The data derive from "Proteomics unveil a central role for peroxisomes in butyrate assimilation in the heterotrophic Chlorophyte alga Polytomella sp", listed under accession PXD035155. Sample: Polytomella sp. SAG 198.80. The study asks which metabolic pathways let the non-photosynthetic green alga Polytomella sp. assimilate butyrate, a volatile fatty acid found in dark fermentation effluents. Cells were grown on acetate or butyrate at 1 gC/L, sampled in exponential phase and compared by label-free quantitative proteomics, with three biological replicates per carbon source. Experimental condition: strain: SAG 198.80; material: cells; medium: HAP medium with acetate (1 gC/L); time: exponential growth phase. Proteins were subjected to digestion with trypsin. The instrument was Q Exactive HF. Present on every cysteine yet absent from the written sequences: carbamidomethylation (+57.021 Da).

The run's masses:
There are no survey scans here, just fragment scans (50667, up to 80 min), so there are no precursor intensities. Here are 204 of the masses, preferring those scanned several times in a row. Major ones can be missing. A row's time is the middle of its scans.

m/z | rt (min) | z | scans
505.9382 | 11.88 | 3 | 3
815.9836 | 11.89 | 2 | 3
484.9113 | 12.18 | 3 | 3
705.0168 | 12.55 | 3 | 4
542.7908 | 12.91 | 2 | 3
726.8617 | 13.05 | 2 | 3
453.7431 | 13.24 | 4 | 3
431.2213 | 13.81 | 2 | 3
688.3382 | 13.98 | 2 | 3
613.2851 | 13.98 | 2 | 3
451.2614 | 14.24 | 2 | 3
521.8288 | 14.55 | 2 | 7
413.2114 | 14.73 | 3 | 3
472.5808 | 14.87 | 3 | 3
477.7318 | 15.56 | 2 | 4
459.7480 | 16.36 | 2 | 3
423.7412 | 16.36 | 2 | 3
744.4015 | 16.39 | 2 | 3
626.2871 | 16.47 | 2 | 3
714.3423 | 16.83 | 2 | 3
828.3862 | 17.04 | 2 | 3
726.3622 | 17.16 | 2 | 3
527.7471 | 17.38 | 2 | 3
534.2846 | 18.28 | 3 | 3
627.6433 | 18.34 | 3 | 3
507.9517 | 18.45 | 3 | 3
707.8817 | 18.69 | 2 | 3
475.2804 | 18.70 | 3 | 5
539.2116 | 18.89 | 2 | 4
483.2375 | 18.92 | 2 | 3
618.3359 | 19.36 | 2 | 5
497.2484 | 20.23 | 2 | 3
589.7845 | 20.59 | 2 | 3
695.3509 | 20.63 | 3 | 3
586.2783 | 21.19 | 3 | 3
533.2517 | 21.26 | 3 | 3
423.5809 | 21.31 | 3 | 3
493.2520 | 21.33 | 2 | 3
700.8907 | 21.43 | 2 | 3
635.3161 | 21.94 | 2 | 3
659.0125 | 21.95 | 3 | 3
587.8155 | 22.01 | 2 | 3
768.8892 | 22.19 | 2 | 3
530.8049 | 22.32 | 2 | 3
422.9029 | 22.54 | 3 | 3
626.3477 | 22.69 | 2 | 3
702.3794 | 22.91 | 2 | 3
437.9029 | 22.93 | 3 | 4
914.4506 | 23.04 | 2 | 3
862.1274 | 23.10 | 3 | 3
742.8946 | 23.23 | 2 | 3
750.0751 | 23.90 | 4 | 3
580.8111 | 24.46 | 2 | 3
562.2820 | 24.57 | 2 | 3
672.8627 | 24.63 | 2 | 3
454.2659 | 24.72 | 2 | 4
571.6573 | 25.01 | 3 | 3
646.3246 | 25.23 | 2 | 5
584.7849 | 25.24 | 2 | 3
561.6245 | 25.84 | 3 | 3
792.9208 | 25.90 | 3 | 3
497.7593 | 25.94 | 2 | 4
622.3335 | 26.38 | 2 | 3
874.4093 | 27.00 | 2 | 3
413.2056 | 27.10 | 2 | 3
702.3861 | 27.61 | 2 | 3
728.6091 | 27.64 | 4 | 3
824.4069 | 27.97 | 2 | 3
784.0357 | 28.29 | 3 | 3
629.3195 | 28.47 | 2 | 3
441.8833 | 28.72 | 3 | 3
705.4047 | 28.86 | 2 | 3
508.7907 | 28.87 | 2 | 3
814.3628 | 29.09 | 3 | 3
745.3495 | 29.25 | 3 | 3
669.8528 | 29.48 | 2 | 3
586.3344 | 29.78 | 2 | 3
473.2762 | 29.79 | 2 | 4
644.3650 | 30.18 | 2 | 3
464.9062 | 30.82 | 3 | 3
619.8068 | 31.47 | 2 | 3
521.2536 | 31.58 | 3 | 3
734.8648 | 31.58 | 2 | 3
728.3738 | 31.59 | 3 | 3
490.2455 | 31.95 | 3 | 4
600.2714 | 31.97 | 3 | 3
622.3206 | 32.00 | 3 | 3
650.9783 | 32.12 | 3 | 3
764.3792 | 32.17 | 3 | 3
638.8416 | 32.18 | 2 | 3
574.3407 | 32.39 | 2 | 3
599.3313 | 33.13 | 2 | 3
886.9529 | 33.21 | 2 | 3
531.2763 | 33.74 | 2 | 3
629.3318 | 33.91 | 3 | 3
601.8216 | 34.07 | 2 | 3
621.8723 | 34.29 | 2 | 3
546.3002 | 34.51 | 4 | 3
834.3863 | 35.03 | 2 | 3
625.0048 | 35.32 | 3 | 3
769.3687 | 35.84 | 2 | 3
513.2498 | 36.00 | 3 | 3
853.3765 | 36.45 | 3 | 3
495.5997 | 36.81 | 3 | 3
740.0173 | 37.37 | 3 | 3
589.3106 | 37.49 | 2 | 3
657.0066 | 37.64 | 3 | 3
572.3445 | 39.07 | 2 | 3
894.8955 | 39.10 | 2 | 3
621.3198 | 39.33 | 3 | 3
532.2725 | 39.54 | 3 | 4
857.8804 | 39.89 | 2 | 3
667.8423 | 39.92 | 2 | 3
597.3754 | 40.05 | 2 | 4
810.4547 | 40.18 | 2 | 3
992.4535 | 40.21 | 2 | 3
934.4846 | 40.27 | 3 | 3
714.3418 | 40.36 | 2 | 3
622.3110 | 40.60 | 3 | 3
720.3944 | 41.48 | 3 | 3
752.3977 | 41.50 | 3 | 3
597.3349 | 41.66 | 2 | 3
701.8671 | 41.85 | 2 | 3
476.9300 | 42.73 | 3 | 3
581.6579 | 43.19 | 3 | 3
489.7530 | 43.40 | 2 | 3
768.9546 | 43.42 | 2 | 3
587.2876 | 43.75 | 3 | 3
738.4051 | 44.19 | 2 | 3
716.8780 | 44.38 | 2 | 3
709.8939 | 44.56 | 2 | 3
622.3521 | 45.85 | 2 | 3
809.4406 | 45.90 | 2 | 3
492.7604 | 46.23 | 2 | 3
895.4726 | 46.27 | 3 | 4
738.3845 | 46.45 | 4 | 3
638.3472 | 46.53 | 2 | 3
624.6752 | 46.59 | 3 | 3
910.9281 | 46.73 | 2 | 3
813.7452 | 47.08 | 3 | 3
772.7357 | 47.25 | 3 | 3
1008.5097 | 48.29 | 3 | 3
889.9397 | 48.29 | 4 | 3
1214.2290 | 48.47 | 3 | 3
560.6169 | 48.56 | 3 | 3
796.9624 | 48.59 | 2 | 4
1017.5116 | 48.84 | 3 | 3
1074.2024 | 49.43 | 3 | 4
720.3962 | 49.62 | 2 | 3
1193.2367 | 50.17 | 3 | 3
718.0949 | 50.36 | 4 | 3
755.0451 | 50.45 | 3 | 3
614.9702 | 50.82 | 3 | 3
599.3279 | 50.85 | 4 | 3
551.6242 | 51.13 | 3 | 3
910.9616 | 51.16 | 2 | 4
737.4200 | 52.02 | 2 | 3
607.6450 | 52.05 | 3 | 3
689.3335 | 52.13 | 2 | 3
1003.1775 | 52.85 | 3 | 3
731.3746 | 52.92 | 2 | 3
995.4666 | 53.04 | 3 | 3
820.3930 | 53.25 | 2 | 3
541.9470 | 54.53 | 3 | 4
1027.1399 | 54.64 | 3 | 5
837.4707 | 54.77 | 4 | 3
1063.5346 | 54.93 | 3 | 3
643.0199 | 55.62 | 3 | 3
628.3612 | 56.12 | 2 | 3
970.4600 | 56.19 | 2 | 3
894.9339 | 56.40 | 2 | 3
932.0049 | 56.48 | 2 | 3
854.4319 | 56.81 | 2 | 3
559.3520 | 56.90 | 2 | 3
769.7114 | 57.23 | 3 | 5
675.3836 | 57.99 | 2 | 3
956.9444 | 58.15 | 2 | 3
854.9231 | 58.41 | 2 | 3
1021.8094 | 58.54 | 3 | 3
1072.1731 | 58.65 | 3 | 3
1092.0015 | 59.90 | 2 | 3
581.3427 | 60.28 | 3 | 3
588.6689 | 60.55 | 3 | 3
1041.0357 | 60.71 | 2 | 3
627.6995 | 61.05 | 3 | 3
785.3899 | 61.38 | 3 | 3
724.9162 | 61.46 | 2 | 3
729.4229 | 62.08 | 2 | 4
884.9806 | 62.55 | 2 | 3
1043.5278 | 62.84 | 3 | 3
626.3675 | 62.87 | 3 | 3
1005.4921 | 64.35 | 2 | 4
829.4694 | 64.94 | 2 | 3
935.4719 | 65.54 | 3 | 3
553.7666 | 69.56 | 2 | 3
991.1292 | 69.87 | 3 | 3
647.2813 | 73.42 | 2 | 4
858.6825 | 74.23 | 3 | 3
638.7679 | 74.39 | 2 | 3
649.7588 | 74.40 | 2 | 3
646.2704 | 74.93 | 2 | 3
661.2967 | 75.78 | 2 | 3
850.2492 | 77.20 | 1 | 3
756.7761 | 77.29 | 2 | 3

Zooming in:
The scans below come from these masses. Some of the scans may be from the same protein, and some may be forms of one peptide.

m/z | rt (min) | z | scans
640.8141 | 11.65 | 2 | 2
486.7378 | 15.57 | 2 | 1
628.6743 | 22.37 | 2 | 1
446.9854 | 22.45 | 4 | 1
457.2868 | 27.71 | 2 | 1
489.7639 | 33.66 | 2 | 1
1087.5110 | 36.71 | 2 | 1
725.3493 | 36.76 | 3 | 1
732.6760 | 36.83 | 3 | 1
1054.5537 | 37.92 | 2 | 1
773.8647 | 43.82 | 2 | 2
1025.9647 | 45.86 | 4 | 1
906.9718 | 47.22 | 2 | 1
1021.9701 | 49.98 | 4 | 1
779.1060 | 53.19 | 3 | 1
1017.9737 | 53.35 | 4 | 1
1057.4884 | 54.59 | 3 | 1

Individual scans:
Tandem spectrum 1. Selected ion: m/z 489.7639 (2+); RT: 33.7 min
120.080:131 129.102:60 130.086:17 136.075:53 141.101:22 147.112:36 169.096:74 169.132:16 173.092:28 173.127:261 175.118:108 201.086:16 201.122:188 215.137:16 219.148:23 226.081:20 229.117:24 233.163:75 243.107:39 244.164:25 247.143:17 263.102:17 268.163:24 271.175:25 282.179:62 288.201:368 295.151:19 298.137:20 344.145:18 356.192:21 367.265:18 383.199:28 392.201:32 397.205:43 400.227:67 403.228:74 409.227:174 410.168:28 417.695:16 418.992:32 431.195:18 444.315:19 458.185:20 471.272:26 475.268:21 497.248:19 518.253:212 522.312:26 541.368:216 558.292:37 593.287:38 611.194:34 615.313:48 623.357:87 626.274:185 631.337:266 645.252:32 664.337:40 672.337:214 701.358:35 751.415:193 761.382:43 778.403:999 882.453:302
Putative peptide: SIFIDDLR
P(correct): 0.99
Other possibilities: none found
Identified fragments: 120.080 immonium F | 173.127 a2 | 175.118 y1 | 201.122 b2 | 229.117 internal ID | 271.175 y2-NH3 | 288.201 y2 | 344.145 internal IDD | 403.228 y3 | 518.253 y4 | 558.292 b5-H2O | 631.337 y5 | 761.382 y6-NH3 | 778.403 y6

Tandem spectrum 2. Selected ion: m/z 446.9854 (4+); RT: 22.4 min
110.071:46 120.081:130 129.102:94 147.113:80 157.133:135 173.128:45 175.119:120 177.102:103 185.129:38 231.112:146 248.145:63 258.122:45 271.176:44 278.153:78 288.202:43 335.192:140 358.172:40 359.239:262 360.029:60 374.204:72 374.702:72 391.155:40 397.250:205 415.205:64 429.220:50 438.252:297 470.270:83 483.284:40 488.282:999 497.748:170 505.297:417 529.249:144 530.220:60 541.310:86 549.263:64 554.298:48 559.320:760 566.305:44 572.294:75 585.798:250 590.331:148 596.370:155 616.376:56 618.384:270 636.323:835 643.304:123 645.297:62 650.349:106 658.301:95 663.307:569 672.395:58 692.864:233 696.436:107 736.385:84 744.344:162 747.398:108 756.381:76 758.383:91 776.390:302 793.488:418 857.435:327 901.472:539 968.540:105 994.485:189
Putative peptide: AIESITLDREEIHMK
P(correct): 0.99
Other possibilities: none found
Identified fragments: 110.071 immonium H | 129.102 y1-H2O | 147.113 y1 | 157.133 a2 | 185.129 b2 | 278.153 y2 | 415.205 y3 | 529.249 y8++ | 530.220 internal DREE | 585.798 y9++ | 636.323 y10++ | 692.864 y11++ | 736.385 y12++ | 857.435 y14++
Apparently also in the isolation window: GFTKDNLAEALR (3+), giving 175.119 y1 | 288.202 y2 | 359.239 y3 | 488.282 y4 | 549.263 b5 | 559.320 y5 | 663.307 b6 | 776.390 b7 | 901.472 y8

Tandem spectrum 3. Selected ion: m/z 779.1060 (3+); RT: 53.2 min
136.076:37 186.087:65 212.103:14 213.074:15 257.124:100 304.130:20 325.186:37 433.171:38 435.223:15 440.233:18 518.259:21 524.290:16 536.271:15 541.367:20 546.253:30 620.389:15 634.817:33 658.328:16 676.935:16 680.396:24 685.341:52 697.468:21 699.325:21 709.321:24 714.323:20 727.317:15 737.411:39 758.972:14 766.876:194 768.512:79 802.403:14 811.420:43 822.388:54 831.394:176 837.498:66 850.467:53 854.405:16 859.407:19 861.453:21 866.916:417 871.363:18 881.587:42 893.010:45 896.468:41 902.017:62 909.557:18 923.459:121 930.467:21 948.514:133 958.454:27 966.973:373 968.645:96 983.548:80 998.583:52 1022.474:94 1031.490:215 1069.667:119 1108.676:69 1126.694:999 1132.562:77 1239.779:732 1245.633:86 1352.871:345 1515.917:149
Putative peptide: ANALYEGTYLLGTSIARPLIAK
P(correct): 0.99
Other possibilities: none found
Identified fragments: 136.076 immonium Y | 186.087 b2 | 257.124 b3 | 435.223 internal GTYL | 541.367 y5 | 620.389 y12++ | 676.935 y13++ | 697.468 y6 | 768.512 y7 | 837.498 y16++ | 881.587 y8 | 893.010 y17-H2O++ | 902.017 y17++ | 983.548 y18++ | 1069.667 y10 | 1108.676 y11-H2O | 1126.694 y11 | 1239.779 y12 | 1352.871 y13 | 1515.917 y14

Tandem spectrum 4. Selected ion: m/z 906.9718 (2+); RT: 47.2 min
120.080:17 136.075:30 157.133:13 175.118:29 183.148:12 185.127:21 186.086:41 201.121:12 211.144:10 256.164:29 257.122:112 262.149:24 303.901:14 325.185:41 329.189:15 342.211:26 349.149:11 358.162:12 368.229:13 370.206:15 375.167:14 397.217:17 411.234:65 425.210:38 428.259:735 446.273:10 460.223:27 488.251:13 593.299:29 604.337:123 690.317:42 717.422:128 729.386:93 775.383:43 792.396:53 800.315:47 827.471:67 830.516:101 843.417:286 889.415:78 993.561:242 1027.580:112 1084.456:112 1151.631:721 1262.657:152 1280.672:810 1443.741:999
Relative to scan 3, this peptide measures about 522.37 Da lighter. The peaks in common include scan 3's b2 and b3. Moved by the same mass: scan 3's y11 to 604.337 (y6 here), y12 to 717.422 (y7 here), y14 to 993.561 (y9 here).
Putative peptide: ANALYEGTYLLGTSIAR
P(correct): 0.99
Other possibilities: none found
Identified fragments: 136.075 immonium Y | 157.133 internal AL-CO | 175.118 y1 | 185.127 internal AL | 186.086 b2 | 201.121 internal SI | 257.122 b3 | 342.211 y3-NH3 | 370.206 b4 | 428.259 y4-H2O | 446.273 y4 | 604.337 y6 | 717.422 y7 | 993.561 y9 | 1151.631 y11 | 1262.657 y12-H2O | 1280.672 y12 | 1443.741 y13

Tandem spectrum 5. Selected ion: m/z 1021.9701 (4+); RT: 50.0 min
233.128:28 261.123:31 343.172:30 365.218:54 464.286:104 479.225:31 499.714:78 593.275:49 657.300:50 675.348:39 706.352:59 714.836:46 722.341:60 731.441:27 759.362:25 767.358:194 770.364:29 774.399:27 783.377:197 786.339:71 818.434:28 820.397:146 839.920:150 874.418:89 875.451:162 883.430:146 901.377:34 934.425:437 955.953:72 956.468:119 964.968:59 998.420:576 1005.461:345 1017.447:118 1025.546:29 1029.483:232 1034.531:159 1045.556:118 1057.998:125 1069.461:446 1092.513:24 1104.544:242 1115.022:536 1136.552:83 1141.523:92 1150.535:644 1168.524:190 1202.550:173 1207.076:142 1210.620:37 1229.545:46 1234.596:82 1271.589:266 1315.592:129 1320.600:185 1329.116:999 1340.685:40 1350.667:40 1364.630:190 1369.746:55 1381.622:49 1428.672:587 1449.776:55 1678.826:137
Putative peptide: RGEPPFSMDANLLHISYEGNALEDPYVAPDESM(ox)FTR
P(correct): 0.99
Other possibilities: none found
Identified fragments: 233.128 internal PY-CO | 261.123 internal PY | 343.172 b3 | 499.714 y8++ | 657.300 y5 | 714.836 y12++ | 722.341 y6-CH4SO | 767.358 b21+++ | 783.377 b14++ | 786.339 y6 | 839.920 b15++ | 874.418 b16-H2O++ | 883.430 b16++ | 901.377 y7 | 934.425 y8-CH4SO | 955.953 b17-H2O++ | 956.468 b17-NH3++ | 964.968 b17++ | 998.420 y8 | 1005.461 y18-H2O++ | 1017.447 b9 | 1029.483 b18++ | 1057.998 b19++ | 1069.461 y9 | 1115.022 b20++ | 1141.523 b21-H2O++ | 1150.535 b21++ | 1168.524 y10 | 1207.076 b22++ | 1271.589 b23++ | 1315.592 b12 | 1320.600 b24-NH3++ | 1329.116 b24++ | 1428.672 b13 | 1678.826 b15

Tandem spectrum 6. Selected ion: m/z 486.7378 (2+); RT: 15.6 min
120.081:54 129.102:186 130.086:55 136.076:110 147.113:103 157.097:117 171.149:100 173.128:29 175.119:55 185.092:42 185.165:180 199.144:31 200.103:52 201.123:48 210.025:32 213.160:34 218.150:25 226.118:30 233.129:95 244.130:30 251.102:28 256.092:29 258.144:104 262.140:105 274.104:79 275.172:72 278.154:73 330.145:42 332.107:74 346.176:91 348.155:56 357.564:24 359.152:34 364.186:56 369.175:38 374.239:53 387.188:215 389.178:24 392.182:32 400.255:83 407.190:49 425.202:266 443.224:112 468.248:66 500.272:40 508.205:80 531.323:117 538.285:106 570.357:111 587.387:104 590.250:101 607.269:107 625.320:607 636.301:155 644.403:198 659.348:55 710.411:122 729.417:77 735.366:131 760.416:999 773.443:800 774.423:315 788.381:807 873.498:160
Putative peptide: SPYSLYDK
P(correct): 0.99
Other possibilities: none found
Identified fragments: 129.102 y1-H2O | 130.086 y1-NH3 | 136.076 immonium Y | 147.113 y1 | 157.097 a2 | 185.092 b2 | 244.130 y2-H2O | 262.140 y2 | 330.145 b3-H2O | 346.176 internal YSL-H2O | 348.155 b3 | 364.186 internal YSL | 392.182 internal LYD | 407.190 y3-H2O | 425.202 y3 | 443.224 y7++ | 538.285 y4 | 625.320 y5 | 788.381 y6
Apparently also in the isolation window: KFTDDIVKDDMK (3+), giving 278.154 y2 | 508.205 y4 | 607.269 b5 | 636.301 y5 | 735.366 y6

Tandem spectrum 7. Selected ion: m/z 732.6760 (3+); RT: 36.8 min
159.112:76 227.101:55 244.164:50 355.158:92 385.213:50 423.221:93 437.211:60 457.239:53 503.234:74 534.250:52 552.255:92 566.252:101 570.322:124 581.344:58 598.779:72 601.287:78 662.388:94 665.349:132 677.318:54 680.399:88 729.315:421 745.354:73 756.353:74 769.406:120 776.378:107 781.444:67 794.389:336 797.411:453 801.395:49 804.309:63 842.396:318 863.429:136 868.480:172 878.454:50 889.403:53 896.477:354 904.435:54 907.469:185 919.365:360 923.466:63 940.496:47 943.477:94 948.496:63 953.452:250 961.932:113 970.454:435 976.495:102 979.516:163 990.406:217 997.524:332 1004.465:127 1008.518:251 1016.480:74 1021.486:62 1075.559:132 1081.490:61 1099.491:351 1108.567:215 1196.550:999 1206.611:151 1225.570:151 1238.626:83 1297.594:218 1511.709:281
Putative peptide: SVSPENAPDAPTTIEIEFEK with a sodium ion in place of a proton (+21.982 Da) (unlocalised)
P(correct): 0.40
Other possibilities: another sequence or form [0.60]
Identified fragments: 159.112 a2 | 423.221 y3 | 534.250 y4-H2O | 552.255 y4 | 665.349 y5 | 756.353 y13++ | 776.378 y6-H2O | 794.389 y6 | 907.469 y7 | 919.365 b9 | 961.932 y17++ | 990.406 b10 | 1008.518 y8 | 1206.611 y10 | 1511.709 y13

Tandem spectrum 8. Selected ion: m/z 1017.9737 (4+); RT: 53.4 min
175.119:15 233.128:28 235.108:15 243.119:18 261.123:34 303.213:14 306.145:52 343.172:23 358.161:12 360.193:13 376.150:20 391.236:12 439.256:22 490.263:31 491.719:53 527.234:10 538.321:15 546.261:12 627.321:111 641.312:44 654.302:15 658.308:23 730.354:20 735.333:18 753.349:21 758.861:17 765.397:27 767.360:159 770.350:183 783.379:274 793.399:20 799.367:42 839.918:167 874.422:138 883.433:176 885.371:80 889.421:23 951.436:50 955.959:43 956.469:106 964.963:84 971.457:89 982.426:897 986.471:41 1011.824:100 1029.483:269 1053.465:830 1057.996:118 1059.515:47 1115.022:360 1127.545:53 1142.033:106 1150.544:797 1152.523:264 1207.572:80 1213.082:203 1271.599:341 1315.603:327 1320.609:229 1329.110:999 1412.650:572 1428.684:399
Relative to scan 5, the neutral mass is about 15.99 Da lighter. Shared peaks include scan 5's b17++, b18++, b19++, b20++, b21++, b21+++, b23++ and b24++. Shifted by that mass, divided by the ion's charge: that scan's y5 to 641.312, y6 to 770.350, y7 to 885.371, y8 to 982.426, y8++ to 491.719.
Putative peptide: RGEPPFSMDANLLHISYEGNALEDPYVAPDESMFTR
P(correct): 0.99
Other possibilities: none found
Identified fragments: 175.119 y1 | 233.128 internal PY-CO | 235.108 internal FS | 261.123 internal PY | 343.172 b3 | 358.161 internal LED | 360.193 internal PYV | 376.150 internal DPY | 491.719 y8++ | 527.234 y9++ | 641.312 y5 | 658.308 b12++ | 767.360 b21+++ | 770.350 y6 | 783.379 b14++ | 839.918 b15++ | 874.422 b16-H2O++ | 883.433 b16++ | 885.371 y7 | 955.959 b17-H2O++ | 956.469 y25+++ | 964.963 b17++ | 982.426 y8 | 1029.483 b18++ | 1053.465 y9 | 1057.996 b19++ | 1115.022 b20++ | 1142.033 b21-NH3++ | 1150.544 b21++ | 1152.523 y10 | 1271.599 b23++ | 1315.603 b12 | 1320.609 b24-NH3++ | 1329.110 b24++ | 1412.650 y12 | 1428.684 b13

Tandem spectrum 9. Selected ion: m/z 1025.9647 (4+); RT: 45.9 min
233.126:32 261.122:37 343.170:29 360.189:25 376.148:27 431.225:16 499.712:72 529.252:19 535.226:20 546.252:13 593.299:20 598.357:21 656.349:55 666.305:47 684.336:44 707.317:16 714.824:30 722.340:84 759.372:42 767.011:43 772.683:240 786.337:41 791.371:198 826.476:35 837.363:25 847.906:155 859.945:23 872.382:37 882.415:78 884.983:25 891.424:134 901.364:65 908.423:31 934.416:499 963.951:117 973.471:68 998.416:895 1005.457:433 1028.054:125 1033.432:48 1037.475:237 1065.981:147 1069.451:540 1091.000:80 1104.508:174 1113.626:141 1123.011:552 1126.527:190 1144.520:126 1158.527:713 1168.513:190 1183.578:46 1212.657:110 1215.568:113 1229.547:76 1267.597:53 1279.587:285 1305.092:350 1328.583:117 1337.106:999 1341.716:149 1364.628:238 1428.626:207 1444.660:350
Relative to scan 5, this peptide measures about 15.98 Da heavier. Recurring here: that scan's b3, y6, y7, y8, y8++, y9, y10 and y12++. Moved by the same mass, divided by the ion's charge: that scan's b9 to 1033.432, b13 to 1444.660, b14++ to 791.371, b15++ to 847.906, b16++ to 891.424.
Putative peptide: RGEPPFSM(ox)DANLLHISYEGNALEDPYVAPDESM(ox)FTR
P(correct): 0.99
Other possibilities: none found
Identified fragments: 233.126 internal PY-CO | 261.122 internal PY | 343.170 b3 | 360.189 internal PYV | 376.148 internal DPY | 431.225 internal PYVA | 499.712 y8++ | 535.226 y9++ | 593.299 y5-CH4SO | 656.349 a6 | 666.305 b12++ | 684.336 b6 | 714.824 y12++ | 722.340 y6-CH4SO | 772.683 b21+++ | 786.337 y6 | 791.371 b14++ | 837.363 y7-CH4SO | 847.906 b15++ | 882.415 b16-H2O++ | 891.424 b16++ | 901.364 y7 | 934.416 y8-CH4SO | 963.951 b17-H2O++ | 998.416 y8 | 1005.457 y9-CH4SO | 1033.432 b9 | 1037.475 b18++ | 1065.981 b19++ | 1069.451 y9 | 1123.011 b20++ | 1158.527 b21++ | 1168.513 y10 | 1267.597 b12-CH4SO | 1279.587 b23++ | 1328.583 b24-NH3++ | 1337.106 b24++ | 1364.628 y12-CH4SO | 1428.626 y12 | 1444.660 b13

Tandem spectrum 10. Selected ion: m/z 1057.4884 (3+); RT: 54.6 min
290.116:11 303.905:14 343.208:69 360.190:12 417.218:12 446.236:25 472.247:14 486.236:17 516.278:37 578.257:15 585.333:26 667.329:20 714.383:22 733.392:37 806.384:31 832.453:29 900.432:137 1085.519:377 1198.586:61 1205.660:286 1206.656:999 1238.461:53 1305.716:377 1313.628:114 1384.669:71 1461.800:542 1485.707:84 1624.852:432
Putative peptide: WLQDEYNCEVVTFTADLGQGEELEPAR isolated at M+1
P(correct): 0.85
Other possibilities: another sequence or form [0.15]
Identified fragments: 343.208 y3 | 472.247 y4 | 585.333 y5 | 714.383 y6 | 900.432 y8 | 1085.519 y10 | 1198.586 y11 | 1238.461 b9 | 1313.628 y12 | 1384.669 y13 | 1485.707 y14

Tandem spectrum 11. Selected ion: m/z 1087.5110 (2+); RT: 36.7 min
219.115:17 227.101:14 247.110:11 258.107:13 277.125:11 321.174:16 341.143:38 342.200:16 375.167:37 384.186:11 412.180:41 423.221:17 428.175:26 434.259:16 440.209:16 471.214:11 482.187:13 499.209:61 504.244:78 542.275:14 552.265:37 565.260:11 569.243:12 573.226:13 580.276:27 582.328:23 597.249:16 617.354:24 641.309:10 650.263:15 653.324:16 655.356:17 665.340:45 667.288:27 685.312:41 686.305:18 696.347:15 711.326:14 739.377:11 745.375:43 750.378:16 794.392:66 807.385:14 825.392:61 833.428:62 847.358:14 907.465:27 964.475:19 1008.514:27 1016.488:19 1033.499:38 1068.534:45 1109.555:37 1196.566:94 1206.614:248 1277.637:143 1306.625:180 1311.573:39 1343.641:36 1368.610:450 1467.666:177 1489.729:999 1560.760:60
Putative peptide: SVSPENAPDAPTTIEIEFEK
P(correct): 0.90
Other possibilities: none found
Identified fragments: 227.101 internal PE | 341.143 internal PEN | 412.180 internal PENA | 423.221 y3 | 428.175 internal SPEN | 542.275 internal PTTIE | 552.265 y4 | 597.249 b6-NH3 | 655.356 internal PTTIEI | 665.340 y5 | 667.288 b7-H2O | 685.312 b7 | 745.375 y13++ | 794.392 y6 | 907.465 y7 | 1008.514 y8 | 1109.555 y9 | 1206.614 y10 | 1277.637 y11 | 1489.729 y13 | 1560.760 y14

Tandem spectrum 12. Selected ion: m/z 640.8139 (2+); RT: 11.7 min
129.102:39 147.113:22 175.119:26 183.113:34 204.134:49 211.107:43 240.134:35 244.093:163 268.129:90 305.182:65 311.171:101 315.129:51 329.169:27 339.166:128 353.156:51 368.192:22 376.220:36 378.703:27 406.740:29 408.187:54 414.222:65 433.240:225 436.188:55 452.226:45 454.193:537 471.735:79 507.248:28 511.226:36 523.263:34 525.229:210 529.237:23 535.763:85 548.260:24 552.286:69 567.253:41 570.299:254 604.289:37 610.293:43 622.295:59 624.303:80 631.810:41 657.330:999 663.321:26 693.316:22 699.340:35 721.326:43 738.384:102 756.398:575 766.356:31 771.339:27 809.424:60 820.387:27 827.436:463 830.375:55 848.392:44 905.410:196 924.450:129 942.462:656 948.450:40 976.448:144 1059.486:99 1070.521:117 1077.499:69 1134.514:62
Putative peptide: (pyro)-QVGADAVSHGATGK
P(correct): 0.99
Other possibilities: none found
Identified fragments: 129.102 y1-H2O | 147.113 y1 | 183.113 a2 | 204.134 y2 | 211.107 b2 | 240.134 a3 | 244.093 internal GAD | 268.129 b3 | 305.182 y3 | 311.171 a4 | 315.129 internal GADA | 329.169 y7++ | 339.166 b4 | 353.156 internal SHGA | 376.220 y4 | 378.703 y8++ | 414.222 y9++ | 433.240 y5 | 454.193 b5 | 471.735 y10++ | 507.248 y11++ | 525.229 b6 | 535.763 y12++ | 552.286 y6-H2O | 570.299 y6 | 624.303 b7 | 631.810 precursor-H2O++ | 657.330 y7 | 693.316 b8-H2O | 738.384 y8-H2O | 756.398 y8 | 809.424 y9-H2O | 827.436 y9 | 830.375 b9-H2O | 848.392 b9 | 905.410 b10 | 924.450 y10-H2O | 942.462 y10 | 948.450 a11 | 976.448 b11 | 1059.486 b12-H2O | 1070.521 y12 | 1077.499 b12 | 1134.514 b13

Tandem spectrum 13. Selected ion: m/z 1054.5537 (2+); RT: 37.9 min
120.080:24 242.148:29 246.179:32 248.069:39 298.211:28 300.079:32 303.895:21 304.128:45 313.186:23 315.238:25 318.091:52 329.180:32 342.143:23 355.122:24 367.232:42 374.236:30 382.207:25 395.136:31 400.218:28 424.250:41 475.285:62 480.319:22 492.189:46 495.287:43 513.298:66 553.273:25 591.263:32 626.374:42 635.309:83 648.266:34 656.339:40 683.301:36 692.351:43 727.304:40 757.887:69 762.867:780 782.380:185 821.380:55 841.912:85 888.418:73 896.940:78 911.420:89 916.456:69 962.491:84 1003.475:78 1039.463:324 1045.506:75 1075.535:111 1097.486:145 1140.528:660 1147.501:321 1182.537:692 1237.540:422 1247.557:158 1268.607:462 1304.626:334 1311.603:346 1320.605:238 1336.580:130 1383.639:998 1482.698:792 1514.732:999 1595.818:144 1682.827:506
Putative peptide: IALQSLVDKTQEFCTGAVK
P(correct): 0.99
Other possibilities: none found
Identified fragments: 120.080 immonium F | 242.148 internal LQ | 246.179 y2 | 298.211 b3 | 313.186 internal ALQ | 329.180 internal LQS | 374.236 y4 | 400.218 internal ALQS | 475.285 y5 | 495.287 b5-H2O | 513.298 b5 | 626.374 b6 | 635.309 y6 | 782.380 y7 | 841.912 y15++ | 896.940 y16-H2O++ | 911.420 y8 | 962.491 y17++ | 1039.463 y9 | 1140.528 y10 | 1268.607 y11 | 1383.639 y12 | 1482.698 y13 | 1595.818 y14 | 1682.827 y15

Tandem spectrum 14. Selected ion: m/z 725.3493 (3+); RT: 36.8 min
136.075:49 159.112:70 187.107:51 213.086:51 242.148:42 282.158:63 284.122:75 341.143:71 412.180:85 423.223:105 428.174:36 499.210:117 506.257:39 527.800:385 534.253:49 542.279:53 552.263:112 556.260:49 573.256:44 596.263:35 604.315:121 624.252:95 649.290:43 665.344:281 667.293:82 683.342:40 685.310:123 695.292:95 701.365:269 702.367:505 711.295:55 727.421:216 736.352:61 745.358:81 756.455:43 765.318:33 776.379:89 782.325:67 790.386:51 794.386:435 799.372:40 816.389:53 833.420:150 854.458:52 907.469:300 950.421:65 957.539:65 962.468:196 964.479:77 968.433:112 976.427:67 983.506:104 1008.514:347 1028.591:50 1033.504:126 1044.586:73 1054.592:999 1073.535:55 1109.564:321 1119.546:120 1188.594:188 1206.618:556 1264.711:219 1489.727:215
The same neutral mass as scan 11, at another charge and at about the same time. Recurring here: that scan's y4, y5, y6, y7, y8, y9, y10 and y13.
Putative peptide: SVSPENAPDAPTTIEIEFEK
P(correct): 0.99
Other possibilities: none found
Identified fragments: 159.112 a2 | 187.107 b2 | 284.122 internal APD | 341.143 internal PEN | 412.180 internal PENA | 423.223 y3 | 428.174 internal SPEN | 534.253 y4-H2O | 542.279 internal PTTIE | 552.263 y4 | 596.263 b6-H2O | 665.344 y5 | 667.293 b7-H2O | 685.310 b7 | 776.379 y6-H2O | 794.386 y6 | 907.469 y7 | 950.421 b10-H2O | 968.433 b10 | 1008.514 y8 | 1109.564 y9 | 1206.618 y10 | 1489.727 y13

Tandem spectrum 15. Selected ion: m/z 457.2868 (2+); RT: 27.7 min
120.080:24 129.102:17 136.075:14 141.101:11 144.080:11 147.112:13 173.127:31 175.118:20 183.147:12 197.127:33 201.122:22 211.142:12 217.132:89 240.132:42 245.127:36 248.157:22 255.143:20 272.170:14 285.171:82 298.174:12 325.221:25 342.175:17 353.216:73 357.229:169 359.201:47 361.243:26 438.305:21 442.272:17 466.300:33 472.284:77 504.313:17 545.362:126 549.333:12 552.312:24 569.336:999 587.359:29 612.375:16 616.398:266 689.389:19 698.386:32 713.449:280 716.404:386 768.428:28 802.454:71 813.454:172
Putative peptide: LSPAALLTK
P(correct): 0.99
Other possibilities: none found
Identified fragments: 129.102 y1-H2O | 147.112 y1 | 173.127 a2 | 201.122 b2 | 240.132 internal PAA | 248.157 y2 | 298.174 b3 | 353.216 internal PAAL | 357.229 y7++ | 361.243 y3 | 466.300 internal PAALL | 545.362 y5 | 616.398 y6 | 713.449 y7

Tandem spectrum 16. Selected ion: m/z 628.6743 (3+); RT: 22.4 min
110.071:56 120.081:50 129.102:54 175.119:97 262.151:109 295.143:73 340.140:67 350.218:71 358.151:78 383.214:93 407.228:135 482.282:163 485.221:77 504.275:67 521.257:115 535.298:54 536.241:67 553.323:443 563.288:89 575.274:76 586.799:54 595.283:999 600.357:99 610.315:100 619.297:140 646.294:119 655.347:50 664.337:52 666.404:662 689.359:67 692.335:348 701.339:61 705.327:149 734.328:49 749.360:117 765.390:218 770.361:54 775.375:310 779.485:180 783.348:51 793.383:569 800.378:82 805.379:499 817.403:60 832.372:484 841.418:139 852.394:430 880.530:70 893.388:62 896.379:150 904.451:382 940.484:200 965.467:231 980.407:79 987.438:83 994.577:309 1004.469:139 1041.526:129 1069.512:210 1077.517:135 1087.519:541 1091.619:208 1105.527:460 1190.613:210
Putative peptide: SRGVYETPGGTILAVAHR
P(correct): 0.99
Other possibilities: none found
Identified fragments: 110.071 immonium H | 175.119 y1 | 383.214 y3 | 482.282 y4 | 535.298 a5 | 553.323 y5 | 563.288 b5 | 664.337 a6 | 666.404 y6 | 692.335 b6 | 765.390 a7 | 775.375 b7-H2O | 779.485 y7 | 793.383 b7 | 880.530 y8 | 994.577 y10 | 1004.469 b10 | 1087.519 b11-H2O | 1091.619 y11 | 1105.527 b11

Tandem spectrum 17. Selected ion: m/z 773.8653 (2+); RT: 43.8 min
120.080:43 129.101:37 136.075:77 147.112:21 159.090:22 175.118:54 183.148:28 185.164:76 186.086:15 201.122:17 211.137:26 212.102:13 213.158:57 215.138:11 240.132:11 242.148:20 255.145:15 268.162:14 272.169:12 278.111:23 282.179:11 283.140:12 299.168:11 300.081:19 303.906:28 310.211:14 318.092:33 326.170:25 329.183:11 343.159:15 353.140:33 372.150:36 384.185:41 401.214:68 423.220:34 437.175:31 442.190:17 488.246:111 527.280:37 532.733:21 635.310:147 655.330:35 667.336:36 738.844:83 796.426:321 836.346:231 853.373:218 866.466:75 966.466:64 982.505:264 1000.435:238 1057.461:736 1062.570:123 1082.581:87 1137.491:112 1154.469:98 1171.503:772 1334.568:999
Putative peptide: LVYNGFW(diox)FSPER
P(correct): 0.90
Other possibilities: none found
Identified fragments: 120.080 immonium F | 136.075 immonium Y | 159.090 immonium W | 175.118 y1 | 185.164 a2 | 213.158 b2 | 278.111 internal YN | 384.185 y3-NH3 | 401.214 y3 | 488.246 y4 | 635.310 y5 | 836.346 y6-NH3 | 853.373 y6 | 1000.435 y7 | 1057.461 y8 | 1154.469 y9-NH3 | 1171.503 y9 | 1334.568 y10

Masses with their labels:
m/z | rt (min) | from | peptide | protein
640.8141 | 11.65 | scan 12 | (pyro)-QVGADAVSHGATGK | argininosuccinate synthase (A0A7S0YDN8)
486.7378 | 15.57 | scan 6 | SPYSLYDK | argininosuccinate synthase (A0A7S0YDN8)
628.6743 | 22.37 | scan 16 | SRGVYETPGGTILAVAHR | argininosuccinate synthase (A0A7S0YDN8)
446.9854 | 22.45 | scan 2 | AIESITLDREEIHMK | argininosuccinate synthase (A0A7S0YDN8)
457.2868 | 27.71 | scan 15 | LSPAALLTK | argininosuccinate synthase (A0A7S0YDN8)
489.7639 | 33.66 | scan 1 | SIFIDDLR | argininosuccinate synthase (A0A7S0YDN8)
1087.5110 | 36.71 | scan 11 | SVSPENAPDAPTTIEIEFEK | argininosuccinate synthase (A0A7S0YDN8)
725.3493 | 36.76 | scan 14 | SVSPENAPDAPTTIEIEFEK | argininosuccinate synthase (A0A7S0YDN8)
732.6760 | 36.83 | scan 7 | SVSPENAPDAPTTIEIEFEK + a sodium ion in place of a proton (+21.982 Da) (site open) (only a guess) | argininosuccinate synthase (A0A7S0YDN8), if the peptide is right
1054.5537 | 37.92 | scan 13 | IALQSLVDKTQEFCTGAVK | argininosuccinate synthase (A0A7S0YDN8)
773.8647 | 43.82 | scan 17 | LVYNGFW(diox)FSPER | argininosuccinate synthase (A0A7S0YDN8)
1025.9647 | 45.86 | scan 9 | RGEPPFSM(ox)DANLLHISYEGNALEDPYVAPDESM(ox)FTR | argininosuccinate synthase (A0A7S0YDN8)
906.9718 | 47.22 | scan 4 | ANALYEGTYLLGTSIAR | argininosuccinate synthase (A0A7S0YDN8)
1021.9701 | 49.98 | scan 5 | RGEPPFSMDANLLHISYEGNALEDPYVAPDESM(ox)FTR | argininosuccinate synthase (A0A7S0YDN8)
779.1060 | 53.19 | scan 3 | ANALYEGTYLLGTSIARPLIAK | argininosuccinate synthase (A0A7S0YDN8)
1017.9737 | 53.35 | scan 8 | RGEPPFSMDANLLHISYEGNALEDPYVAPDESMFTR | argininosuccinate synthase (A0A7S0YDN8)
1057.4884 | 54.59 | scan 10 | WLQDEYNCEVVTFTADLGQGEELEPAR isolated at M+1 | argininosuccinate synthase (A0A7S0YDN8)

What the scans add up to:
- Scans 1, 2, 3, 4, 5, 6, 8, 9, 10, 11, 12, 13, 14, 15, 16 and 17: 13 peptides of argininosuccinate synthase (PPAR00522_LOCUS6991, A0A7S0YDN8, Polytomella parva). These scans cover residues 63-89, 99-106, 120-141, 149-162, 213-268, 279-287, 312-344, 354-384 and 399-406 of its 445 residues. Scan 7 may belong here too.